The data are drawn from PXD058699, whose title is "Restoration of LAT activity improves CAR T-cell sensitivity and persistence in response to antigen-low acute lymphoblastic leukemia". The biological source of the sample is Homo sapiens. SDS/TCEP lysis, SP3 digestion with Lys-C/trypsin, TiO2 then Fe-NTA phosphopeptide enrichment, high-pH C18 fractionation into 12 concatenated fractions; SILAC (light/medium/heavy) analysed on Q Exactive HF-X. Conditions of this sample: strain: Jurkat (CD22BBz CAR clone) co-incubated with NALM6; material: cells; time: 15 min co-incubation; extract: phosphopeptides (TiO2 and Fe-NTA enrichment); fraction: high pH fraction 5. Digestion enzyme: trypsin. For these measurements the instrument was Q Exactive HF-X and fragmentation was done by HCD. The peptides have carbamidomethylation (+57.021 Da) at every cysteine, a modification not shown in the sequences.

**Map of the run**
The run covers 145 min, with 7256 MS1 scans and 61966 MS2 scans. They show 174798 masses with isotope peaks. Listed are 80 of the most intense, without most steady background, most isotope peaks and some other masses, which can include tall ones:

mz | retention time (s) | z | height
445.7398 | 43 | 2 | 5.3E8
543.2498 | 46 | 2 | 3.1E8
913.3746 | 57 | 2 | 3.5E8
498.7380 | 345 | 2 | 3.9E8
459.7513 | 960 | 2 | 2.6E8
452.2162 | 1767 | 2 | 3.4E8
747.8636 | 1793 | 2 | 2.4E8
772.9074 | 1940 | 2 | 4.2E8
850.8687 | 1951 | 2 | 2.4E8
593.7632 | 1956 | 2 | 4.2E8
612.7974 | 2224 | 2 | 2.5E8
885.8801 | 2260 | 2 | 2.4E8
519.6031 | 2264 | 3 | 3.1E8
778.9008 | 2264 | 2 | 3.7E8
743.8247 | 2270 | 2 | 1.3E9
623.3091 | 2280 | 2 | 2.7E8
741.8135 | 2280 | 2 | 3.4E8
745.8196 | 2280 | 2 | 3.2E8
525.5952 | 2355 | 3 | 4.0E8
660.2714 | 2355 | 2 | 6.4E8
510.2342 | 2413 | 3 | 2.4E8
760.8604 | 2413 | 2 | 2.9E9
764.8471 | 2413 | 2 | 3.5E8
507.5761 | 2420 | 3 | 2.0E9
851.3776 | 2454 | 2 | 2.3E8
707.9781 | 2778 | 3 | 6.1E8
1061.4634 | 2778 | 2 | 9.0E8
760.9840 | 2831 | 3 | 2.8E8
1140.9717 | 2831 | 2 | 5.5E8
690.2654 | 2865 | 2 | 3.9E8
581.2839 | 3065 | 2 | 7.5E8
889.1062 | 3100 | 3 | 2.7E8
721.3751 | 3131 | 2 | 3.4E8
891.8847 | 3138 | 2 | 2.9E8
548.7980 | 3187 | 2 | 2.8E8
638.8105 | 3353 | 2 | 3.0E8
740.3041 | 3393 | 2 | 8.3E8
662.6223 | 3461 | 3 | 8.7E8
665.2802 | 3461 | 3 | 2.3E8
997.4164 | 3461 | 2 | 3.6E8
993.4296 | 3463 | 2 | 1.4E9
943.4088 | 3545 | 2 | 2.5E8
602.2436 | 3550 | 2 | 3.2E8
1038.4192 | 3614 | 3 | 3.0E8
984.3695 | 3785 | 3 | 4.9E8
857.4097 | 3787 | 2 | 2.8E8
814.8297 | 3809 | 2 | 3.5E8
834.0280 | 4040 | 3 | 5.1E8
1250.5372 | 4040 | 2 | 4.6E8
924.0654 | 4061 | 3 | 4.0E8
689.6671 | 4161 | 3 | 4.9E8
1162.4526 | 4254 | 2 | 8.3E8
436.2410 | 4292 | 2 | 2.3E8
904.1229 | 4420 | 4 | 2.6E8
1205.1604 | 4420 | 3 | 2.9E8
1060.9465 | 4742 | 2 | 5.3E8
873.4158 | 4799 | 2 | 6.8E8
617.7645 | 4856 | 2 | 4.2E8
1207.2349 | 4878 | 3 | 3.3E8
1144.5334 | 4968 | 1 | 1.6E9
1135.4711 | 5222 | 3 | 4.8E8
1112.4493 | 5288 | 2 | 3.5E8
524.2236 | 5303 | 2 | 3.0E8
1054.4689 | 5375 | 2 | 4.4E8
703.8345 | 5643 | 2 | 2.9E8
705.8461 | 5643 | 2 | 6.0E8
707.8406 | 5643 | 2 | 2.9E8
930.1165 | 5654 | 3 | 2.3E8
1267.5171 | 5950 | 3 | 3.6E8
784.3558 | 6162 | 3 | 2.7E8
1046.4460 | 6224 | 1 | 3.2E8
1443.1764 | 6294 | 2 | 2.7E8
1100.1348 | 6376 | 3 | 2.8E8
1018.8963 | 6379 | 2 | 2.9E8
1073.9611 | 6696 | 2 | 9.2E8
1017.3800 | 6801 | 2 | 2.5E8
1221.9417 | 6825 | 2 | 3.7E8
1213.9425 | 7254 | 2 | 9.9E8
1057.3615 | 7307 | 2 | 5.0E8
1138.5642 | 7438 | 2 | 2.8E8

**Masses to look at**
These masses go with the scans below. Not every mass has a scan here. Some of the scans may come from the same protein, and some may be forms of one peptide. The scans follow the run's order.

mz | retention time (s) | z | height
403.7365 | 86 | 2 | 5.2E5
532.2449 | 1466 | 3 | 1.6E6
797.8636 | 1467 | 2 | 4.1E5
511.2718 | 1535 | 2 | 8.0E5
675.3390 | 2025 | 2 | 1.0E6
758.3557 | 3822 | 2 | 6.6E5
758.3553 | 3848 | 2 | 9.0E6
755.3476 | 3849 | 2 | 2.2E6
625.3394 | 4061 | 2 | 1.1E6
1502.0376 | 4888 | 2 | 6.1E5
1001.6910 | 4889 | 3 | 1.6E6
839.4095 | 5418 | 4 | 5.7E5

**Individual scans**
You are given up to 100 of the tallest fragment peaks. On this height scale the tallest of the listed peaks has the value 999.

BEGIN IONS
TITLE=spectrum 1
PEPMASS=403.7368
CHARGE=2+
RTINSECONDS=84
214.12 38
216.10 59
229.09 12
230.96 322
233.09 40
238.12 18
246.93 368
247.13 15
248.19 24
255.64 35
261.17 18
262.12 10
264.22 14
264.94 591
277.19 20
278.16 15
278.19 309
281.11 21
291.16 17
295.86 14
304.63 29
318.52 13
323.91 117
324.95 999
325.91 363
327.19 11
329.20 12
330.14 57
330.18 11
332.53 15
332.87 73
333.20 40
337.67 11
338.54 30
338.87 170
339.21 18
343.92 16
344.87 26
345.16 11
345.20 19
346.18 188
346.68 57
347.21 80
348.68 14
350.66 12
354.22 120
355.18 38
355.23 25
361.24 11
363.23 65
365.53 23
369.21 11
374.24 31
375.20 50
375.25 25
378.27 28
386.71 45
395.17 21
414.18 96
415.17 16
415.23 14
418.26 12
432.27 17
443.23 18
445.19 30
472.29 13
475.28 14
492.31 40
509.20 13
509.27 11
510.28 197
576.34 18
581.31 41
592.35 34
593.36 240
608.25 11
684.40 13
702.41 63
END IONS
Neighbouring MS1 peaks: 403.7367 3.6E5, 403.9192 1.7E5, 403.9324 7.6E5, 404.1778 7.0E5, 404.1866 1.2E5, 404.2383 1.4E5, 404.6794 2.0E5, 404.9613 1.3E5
Call: NVTNNLK(+4)
Posterior probability: 60%
Could also be: nothing close
From: Tropomyosin alpha-4 chain (TPM4, P67936) (or a close relative), if the peptide is right
Annotated peaks: y2 at 264.22, y3 at 378.27, y4 at 492.31, y5 at 593.36, b2 at 214.12, y3-17 at 361.24, y4-17 at 475.28

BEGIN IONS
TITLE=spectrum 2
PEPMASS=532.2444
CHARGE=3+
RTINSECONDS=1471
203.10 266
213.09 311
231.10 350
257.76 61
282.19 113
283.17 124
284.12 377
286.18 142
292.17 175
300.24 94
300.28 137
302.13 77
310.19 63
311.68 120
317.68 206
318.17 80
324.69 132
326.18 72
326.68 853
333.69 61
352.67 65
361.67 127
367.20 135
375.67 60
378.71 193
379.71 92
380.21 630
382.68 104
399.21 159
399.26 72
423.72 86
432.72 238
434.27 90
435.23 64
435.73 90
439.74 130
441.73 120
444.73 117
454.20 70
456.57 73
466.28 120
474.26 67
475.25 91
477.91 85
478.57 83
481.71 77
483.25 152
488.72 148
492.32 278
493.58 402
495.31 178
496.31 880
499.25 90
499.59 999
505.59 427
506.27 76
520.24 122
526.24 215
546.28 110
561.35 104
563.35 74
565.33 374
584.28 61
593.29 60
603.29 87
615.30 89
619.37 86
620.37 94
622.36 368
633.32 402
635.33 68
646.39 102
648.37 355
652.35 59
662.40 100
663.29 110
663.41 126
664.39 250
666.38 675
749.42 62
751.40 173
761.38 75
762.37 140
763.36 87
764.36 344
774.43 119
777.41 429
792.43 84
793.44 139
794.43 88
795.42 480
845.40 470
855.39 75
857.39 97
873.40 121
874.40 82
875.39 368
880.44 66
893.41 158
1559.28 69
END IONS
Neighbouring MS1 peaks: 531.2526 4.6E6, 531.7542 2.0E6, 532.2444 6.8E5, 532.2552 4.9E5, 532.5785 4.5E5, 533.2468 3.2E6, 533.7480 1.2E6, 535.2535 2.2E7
Call: ER(+6)ER(+6)S(ph)PDSFSMR(+6)
Posterior probability: 99%
Could also be: nothing close
From: X-linked retinitis pigmentosa GTPase regulator (RPGR, Q92834)
Annotated peaks: y3 at 399.21, y4 at 546.28, y5 at 633.32, y7 at 845.40, b2 at 292.17, b5^2+ at 375.67, b7^2+ at 481.71, y5-18 at 615.30, y10-98^2+ at 603.29, b4-18 at 565.33, b4-18^2+ at 283.17, b5-98 at 652.35, b5-98^2+ at 326.68, b6-98 at 749.42, b7-98^2+ at 432.72, b10-98^2+ at 593.29, p-98^3+ at 499.59, p-18^3+ at 526.24

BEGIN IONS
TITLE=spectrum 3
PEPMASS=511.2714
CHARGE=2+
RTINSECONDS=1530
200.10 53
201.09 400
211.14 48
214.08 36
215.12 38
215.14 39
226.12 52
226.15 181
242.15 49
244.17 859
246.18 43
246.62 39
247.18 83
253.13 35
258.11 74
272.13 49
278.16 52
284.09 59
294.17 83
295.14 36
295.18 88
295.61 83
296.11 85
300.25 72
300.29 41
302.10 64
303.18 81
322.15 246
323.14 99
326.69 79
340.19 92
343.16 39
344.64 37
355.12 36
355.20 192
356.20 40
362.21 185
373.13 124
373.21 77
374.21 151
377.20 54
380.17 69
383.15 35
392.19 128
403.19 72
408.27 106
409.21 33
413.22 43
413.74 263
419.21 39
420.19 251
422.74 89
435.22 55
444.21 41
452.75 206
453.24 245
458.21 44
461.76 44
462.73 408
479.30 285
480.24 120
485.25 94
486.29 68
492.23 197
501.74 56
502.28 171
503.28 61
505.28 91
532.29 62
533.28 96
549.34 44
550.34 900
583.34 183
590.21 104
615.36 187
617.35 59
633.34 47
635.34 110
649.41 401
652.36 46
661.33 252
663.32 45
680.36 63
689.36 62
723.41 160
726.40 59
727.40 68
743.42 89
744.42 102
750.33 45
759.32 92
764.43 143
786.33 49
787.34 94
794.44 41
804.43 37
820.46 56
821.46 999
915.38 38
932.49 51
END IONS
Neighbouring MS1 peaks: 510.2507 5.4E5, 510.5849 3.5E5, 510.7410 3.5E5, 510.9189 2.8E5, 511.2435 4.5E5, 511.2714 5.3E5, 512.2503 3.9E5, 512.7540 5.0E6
Call: AEGDVAALNR(+6)
Posterior probability: 99%
Could also be: nothing close
From: Tropomyosin alpha-4 chain (TPM4, P67936)
Annotated peaks: y2 at 295.18, y3 at 408.27, y4 at 479.30, y5 at 550.34, y6 at 649.41, y7 at 764.43, y8 at 821.46, b2 at 201.09, b3 at 258.11, b4 at 373.13, y2-17 at 278.16, y8-17 at 804.43, y9-18 at 932.49, b4-18 at 355.12, internal VAA at 242.15, internal GDV at 272.13, internal EGD-18 at 284.09, internal EGD at 302.10, internal GDVA at 343.16

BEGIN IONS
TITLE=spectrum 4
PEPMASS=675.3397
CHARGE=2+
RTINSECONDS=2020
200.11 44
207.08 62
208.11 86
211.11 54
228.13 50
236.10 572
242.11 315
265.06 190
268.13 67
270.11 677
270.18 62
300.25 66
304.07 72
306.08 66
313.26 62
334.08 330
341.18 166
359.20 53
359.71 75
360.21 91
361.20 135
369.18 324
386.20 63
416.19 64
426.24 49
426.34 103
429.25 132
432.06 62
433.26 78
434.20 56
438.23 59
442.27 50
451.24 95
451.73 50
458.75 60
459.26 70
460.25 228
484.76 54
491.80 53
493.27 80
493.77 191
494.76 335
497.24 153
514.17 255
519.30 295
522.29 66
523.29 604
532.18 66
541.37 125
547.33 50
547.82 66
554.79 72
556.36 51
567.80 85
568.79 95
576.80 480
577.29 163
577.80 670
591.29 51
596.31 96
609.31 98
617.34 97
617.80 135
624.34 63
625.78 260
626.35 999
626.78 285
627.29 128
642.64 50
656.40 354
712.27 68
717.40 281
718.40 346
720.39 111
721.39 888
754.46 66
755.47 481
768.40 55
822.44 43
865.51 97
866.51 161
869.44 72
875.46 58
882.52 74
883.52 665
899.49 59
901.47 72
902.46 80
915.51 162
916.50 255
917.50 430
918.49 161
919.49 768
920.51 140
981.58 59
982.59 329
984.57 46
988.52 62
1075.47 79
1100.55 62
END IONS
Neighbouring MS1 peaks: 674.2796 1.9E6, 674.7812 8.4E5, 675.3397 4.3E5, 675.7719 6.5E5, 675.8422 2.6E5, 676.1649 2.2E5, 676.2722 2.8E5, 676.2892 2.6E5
Call: GT(ph)EVQVDDIK(+4)R(+6)
Posterior probability: 99%
Could also be: nothing close
From: RuvB-like 2 (RUVBL2, Q9Y230)
Annotated peaks: y2 at 313.26, y3 at 426.34, y4 at 541.37, y5 at 656.40, y6 at 755.47, y7 at 883.52, y7^2+ at 442.27, y8 at 982.59, y8^2+ at 491.80, y7-18 at 865.51, y7-18^2+ at 433.26, b3-98 at 270.11, b4-98 at 369.18, b5-98 at 497.24, b6-98 at 596.31, p-98^2+ at 626.35

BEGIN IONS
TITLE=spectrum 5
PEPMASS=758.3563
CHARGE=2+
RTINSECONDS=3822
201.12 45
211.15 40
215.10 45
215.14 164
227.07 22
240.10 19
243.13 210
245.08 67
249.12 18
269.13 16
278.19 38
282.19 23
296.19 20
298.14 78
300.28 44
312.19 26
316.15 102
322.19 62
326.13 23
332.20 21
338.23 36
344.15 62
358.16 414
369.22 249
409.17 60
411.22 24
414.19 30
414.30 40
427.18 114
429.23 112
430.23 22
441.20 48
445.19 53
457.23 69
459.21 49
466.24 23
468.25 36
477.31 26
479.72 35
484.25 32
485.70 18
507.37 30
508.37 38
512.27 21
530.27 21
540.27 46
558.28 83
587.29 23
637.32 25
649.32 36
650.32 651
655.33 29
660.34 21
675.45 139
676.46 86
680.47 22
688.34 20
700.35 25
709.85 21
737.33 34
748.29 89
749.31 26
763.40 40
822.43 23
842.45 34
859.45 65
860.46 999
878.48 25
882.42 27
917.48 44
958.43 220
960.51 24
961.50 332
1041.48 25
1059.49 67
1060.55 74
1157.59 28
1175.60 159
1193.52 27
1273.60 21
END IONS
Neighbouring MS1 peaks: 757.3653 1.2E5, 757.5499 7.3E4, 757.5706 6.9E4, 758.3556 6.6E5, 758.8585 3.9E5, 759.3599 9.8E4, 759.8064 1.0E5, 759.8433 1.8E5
Call: IEDVTPIPS(ph)DSTR(+6)
Posterior probability: 99%
Could also be: nothing close
From: Small ribosomal subunit protein uS11 (RPS14, P62263)
Annotated peaks: y2 at 282.19, y3 at 369.22, y4 at 484.25, y6 at 748.29, y8 at 958.43, y8^2+ at 479.72, y9 at 1059.49, y11 at 1273.60, b2 at 243.13, b3 at 358.16, b4 at 457.23, b5 at 558.28, b6 at 655.33, y4-18 at 466.24, y6-98 at 650.32, y7-98 at 763.40, y8-98 at 860.46, y9-98 at 961.50, y9-18 at 1041.48, y10-98 at 1060.55, y11-98 at 1175.60, b5-18 at 540.27, b6-18 at 637.32, a2 at 215.14, a4 at 429.23, internal VT at 201.12, internal PI at 211.15, internal DV at 215.10, internal ED-18 at 227.07, internal ED at 245.08, internal DVT-18 at 298.14, internal TPI at 312.19, internal DVT at 316.15, internal EDV-18 at 326.13, internal EDV at 344.15, internal EDVT at 445.19

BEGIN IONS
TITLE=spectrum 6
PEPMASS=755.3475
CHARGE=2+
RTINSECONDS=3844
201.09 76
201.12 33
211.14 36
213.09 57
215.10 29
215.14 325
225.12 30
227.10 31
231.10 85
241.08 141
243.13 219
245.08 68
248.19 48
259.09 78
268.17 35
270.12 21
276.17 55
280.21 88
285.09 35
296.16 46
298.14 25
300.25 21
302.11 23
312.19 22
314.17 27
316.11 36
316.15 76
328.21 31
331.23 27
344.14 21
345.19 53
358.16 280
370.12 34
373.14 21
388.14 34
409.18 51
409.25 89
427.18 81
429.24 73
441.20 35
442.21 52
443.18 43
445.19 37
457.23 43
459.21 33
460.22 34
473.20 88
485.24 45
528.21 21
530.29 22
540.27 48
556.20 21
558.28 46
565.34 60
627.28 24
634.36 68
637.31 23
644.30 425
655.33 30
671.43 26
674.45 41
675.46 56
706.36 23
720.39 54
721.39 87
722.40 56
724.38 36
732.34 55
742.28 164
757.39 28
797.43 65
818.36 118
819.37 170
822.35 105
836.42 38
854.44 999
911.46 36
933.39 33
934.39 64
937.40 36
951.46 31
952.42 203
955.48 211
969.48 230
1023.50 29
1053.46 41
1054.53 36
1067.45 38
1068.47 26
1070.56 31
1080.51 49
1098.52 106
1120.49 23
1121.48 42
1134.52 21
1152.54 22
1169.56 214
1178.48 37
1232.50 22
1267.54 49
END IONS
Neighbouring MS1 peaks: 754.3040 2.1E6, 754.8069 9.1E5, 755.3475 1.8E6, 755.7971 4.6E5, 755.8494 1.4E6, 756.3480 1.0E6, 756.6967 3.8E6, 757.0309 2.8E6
Relative to scan 5, this peptide measures about 6.02 Da lighter. The peaks in common include that scan's b2, b3, b4, b5 and b6. Shifted by that mass: scan 5's y2 to 276.17, y6 to 742.28, y8 to 952.42, y9 to 1053.46.
Call: IEDVTPIPSDS(ph)TR
Posterior probability: 95%
Could also be: nothing close
From: Small ribosomal subunit protein uS11 (RPS14, P62263)
Annotated peaks: y2 at 276.17, y6 at 742.28, y8 at 952.42, y9 at 1053.46, y10 at 1152.54, b2 at 243.13, b3 at 358.16, b4 at 457.23, b5 at 558.28, b6 at 655.33, y3-98 at 345.19, y4-98 at 460.22, y6-98 at 644.30, y7-98 at 757.39, y8-98 at 854.44, y9-98 at 955.48, y10-18 at 1134.52, b2-18 at 225.12, b5-18 at 540.27, b6-18 at 637.31, a2 at 215.14, p-98^2+ at 706.36, internal VT at 201.12, internal PI at 211.14, internal DV at 215.10, internal ED at 245.08, internal TPI at 312.19, internal DVT at 316.15, internal EDV at 344.14, internal EDVT at 445.19

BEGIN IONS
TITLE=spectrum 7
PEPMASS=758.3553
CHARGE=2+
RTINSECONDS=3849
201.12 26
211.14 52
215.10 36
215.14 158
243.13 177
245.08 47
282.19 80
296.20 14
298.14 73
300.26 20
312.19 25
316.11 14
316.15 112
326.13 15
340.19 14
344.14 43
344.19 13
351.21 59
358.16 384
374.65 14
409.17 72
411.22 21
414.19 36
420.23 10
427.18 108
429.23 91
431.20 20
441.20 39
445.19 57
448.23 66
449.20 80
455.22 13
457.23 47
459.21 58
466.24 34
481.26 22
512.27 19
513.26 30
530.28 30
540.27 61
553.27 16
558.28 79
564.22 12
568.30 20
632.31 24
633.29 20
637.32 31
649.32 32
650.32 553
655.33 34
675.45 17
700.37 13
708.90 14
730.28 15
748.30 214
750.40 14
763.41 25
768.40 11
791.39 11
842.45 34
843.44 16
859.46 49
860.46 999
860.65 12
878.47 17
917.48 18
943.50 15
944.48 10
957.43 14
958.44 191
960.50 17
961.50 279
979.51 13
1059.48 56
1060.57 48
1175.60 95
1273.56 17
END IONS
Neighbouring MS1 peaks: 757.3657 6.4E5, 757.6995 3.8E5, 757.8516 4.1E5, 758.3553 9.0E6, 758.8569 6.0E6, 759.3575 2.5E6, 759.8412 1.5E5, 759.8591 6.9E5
Same precursor as scan 5 and at about the same time. A modification may sit on another residue here, which would move the fragments between the two sites. Recurring here: that scan's b3, b4, b5, b6, y2, y6, y8 and y9.
Call: IEDVTPIPSDS(ph)TR(+6)
Posterior probability: 95%
Could also be: nothing close
From: Small ribosomal subunit protein uS11 (RPS14, P62263)
Annotated peaks: y2 at 282.19, y4 at 564.22, y6 at 748.30, y6^2+ at 374.65, y7^2+ at 431.20, y8 at 958.44, y9 at 1059.48, y11 at 1273.56, b2 at 243.13, b3 at 358.16, b4 at 457.23, b5 at 558.28, b6 at 655.33, y3-98 at 351.21, y4-98 at 466.24, y5-98 at 553.27, y6-98 at 650.32, y6-18 at 730.28, y7-98 at 763.41, y8-98 at 860.46, y9-98 at 961.50, y9-98^2+ at 481.26, y10-98 at 1060.57, y11-98 at 1175.60, b5-18 at 540.27, b6-18 at 637.32, b7-18 at 750.40, a2 at 215.14, a4 at 429.23, a5 at 530.28, internal VT at 201.12, internal PI at 211.14, internal DV at 215.10, internal ED at 245.08, internal DVT-18 at 298.14, internal TPI at 312.19, internal DVT at 316.15, internal EDV-18 at 326.13, internal EDV at 344.14, internal EDVT at 445.19

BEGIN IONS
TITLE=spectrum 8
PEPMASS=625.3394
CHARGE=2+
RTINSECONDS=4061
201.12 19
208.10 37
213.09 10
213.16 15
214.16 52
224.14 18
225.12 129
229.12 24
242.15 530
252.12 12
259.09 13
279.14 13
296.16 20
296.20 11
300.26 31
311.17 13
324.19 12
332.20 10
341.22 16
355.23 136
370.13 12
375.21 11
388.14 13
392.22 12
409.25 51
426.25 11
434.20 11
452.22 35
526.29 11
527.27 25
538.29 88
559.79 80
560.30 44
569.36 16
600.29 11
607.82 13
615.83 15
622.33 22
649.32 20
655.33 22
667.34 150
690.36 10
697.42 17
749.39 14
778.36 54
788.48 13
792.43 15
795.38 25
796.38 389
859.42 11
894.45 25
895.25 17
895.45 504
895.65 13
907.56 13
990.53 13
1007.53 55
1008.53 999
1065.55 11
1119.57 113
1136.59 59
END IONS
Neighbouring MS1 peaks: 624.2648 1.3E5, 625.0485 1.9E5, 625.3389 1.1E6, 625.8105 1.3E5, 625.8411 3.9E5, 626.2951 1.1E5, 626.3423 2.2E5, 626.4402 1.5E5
Call: IQLVEEELDR(+6)
Posterior probability: 99%
Could also be: nothing close
From: Tropomyosin alpha-4 chain (TPM4, P67936) (or a close relative)
Annotated peaks: y2 at 296.16, y3 at 409.25, y4 at 538.29, y5 at 667.34, y6 at 796.38, y7 at 895.45, y8 at 1008.53, y9 at 1136.59, b2 at 242.15, b3 at 355.23, y2-17 at 279.14, y3-17 at 392.22, y5-18 at 649.32, y6-18 at 778.36, y9-17 at 1119.57, y9-18^2+ at 559.79, b2-18 at 224.14, b2-17 at 225.12, a2 at 214.16, internal VE-28 at 201.12, internal LV at 213.16, internal VE at 229.12, internal EE at 259.09, internal QLV at 341.22, internal EEE-18 at 370.13, internal EEE at 388.14

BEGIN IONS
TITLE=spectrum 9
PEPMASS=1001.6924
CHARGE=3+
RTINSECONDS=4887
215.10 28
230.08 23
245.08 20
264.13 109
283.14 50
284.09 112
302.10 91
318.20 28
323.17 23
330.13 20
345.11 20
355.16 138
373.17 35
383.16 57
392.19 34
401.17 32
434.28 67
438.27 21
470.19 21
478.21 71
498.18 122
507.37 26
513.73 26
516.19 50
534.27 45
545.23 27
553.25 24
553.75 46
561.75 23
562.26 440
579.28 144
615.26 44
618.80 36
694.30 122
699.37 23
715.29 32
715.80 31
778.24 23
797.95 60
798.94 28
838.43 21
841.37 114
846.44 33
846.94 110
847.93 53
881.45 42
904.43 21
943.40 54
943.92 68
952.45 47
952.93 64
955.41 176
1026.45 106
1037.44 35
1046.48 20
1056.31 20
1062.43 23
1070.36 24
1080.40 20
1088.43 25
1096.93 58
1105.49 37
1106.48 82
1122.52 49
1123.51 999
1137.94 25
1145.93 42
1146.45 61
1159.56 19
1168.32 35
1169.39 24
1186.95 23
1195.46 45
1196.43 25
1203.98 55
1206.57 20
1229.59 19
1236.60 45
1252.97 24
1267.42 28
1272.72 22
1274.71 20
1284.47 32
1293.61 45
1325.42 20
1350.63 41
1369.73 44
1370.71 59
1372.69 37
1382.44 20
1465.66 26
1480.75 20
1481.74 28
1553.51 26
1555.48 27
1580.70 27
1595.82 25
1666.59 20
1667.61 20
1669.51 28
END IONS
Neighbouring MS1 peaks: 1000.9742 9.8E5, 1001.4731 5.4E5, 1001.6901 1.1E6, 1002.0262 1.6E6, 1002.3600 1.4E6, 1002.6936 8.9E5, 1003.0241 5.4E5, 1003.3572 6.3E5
Call: EGDVDVS(ph)DS(ph)DDEDDNLPANFDTCHR(+6)
Posterior probability: 99%
Could also be: nothing close
From: RNA polymerase I-specific transcription initiation factor RRN3 (RRN3, Q9NYV6)
Annotated peaks: y2 at 318.20, y4 at 579.28, y5 at 694.30, y6 at 841.37, y7 at 955.41, y7^2+ at 478.21, y8 at 1026.45, y8^2+ at 513.73, y9 at 1123.51, y9^2+ at 562.26, y10^2+ at 618.80, y11 at 1350.63, y12 at 1465.66, y13 at 1580.70, b3 at 302.10, b4 at 401.17, b5 at 516.19, b6 at 615.26, y9-18 at 1105.49, y9-17 at 1106.48, y9-18^2+ at 553.25, y9-17^2+ at 553.75, y19-98^2+ at 1145.93, y20-98^2+ at 1195.46, y21-98^2+ at 1252.97, b3-18 at 284.09, b4-18 at 383.16, b5-18 at 498.18, b15-98 at 1669.51, a4 at 373.17, internal DV at 215.10, internal DN at 230.08, internal DE at 245.08, internal PAN at 283.14, internal DVD at 330.13, internal DDN at 345.11, internal PANFD at 545.23

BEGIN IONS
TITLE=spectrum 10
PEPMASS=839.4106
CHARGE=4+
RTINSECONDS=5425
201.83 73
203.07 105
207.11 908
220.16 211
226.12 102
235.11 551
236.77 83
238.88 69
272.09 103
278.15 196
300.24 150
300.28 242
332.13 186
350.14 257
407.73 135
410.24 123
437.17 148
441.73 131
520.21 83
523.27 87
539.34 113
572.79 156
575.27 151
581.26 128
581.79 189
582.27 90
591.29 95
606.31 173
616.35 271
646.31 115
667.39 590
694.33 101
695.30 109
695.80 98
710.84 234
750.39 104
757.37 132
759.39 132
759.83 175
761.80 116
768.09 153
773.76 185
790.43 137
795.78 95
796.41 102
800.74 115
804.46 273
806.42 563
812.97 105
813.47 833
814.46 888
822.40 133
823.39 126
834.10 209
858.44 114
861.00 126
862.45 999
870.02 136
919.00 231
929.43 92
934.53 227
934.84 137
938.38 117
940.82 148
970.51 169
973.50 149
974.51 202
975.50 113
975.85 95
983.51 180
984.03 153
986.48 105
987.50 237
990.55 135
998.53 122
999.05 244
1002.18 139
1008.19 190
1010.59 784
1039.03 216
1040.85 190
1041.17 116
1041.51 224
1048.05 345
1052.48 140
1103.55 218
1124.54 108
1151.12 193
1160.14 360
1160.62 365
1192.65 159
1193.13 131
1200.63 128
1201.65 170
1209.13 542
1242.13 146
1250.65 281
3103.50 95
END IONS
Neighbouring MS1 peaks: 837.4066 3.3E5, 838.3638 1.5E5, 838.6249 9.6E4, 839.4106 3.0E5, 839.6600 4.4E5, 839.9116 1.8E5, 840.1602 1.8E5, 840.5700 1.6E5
Call: FSDSTSK(+4)T(ph)PPQEELPTR(+6)VSS(ph)PVFGATSSIK(+4)
Posterior probability: 60%
Could also be: FSDSTSK(+4)T(ph)PPQEELPTR(+6)VS(ph)SPVFGATSSIK(+4) (confidence 15%); FSDSTS(ph)K(+4)TPPQEELPTR(+6)VSS(ph)PVFGATSSIK(+4) (confidence 10%)
From: DNA endonuclease RBBP8 (RBBP8, Q99708), if the peptide is right
Annotated peaks for the leading candidate: y5 at 539.34, y7 at 667.39, y8 at 814.46, y8^2+ at 407.73, y10 at 1010.59, y16^2+ at 862.45, y17^2+ at 919.00, y18^2+ at 983.51, y19^2+ at 1048.05, y22^2+ at 1209.13, y22^3+ at 806.42, y26^3+ at 973.50, y28^3+ at 1040.85, b2 at 235.11, b3 at 350.14, b4 at 437.17, b7 at 757.37, b8 at 938.38, b12^2+ at 695.30, b13^2+ at 759.83, y16-98^2+ at 813.47, y17-98^2+ at 870.02, y18-98^2+ at 934.53, y18-18^2+ at 974.51, y19-98^2+ at 999.05, y19-18^2+ at 1039.03, y20-17^2+ at 1103.55, y22-98^2+ at 1160.14, y22-17^2+ at 1200.63, y23-98^2+ at 1250.65, y28-17 at 3103.50, b3-18 at 332.13, b5-18 at 520.21, b11-98^2+ at 581.79, b12-98^2+ at 646.31, b13-98^2+ at 710.84, a2 at 207.11, internal SD at 203.07, internal SK(+4) at 220.16, internal PQ at 226.12, internal PPQEE at 581.26

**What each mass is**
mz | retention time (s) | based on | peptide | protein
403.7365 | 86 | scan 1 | NVTNNLK(+4) (uncertain) | TPM4 (or a close relative), if the peptide is right
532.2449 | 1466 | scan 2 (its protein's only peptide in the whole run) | ER(+6)ER(+6)S(ph)PDSFSMR(+6) | RPGR (rests on one peptide)
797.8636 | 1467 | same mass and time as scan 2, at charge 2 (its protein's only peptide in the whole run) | ER(+6)ER(+6)S(ph)PDSFSMR(+6) | RPGR (rests on one peptide)
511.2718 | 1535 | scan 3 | AEGDVAALNR(+6) | TPM4
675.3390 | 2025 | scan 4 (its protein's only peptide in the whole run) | GT(ph)EVQVDDIK(+4)R(+6) | RUVBL2 (rests on one peptide)
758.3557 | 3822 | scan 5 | IEDVTPIPS(ph)DSTR(+6) | RPS14
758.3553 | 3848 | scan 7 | IEDVTPIPSDS(ph)TR(+6) | RPS14
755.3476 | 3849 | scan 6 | IEDVTPIPSDS(ph)TR | RPS14
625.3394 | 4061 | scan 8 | IQLVEEELDR(+6) | TPM4 (or a close relative)
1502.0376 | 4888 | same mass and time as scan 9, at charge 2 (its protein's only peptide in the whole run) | EGDVDVS(ph)DS(ph)DDEDDNLPANFDTCHR(+6) | RRN3 (rests on one peptide)
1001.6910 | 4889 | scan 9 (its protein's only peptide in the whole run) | EGDVDVS(ph)DS(ph)DDEDDNLPANFDTCHR(+6) | RRN3 (rests on one peptide)
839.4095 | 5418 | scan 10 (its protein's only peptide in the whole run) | FSDSTSK(+4)T(ph)PPQEELPTR(+6)VSS(ph)PVFGATSSIK(+4) (uncertain) | RBBP8, if the peptide is right (rests on one peptide)

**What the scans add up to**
- Scans 3 and 8: 2 peptides of Tropomyosin alpha-4 chain (TPM4, P67936). These scans cover residues 45-54 and 56-65 of its 248 residues. 1 of the peptides could also come from a close relative. Scan 1 may belong here too.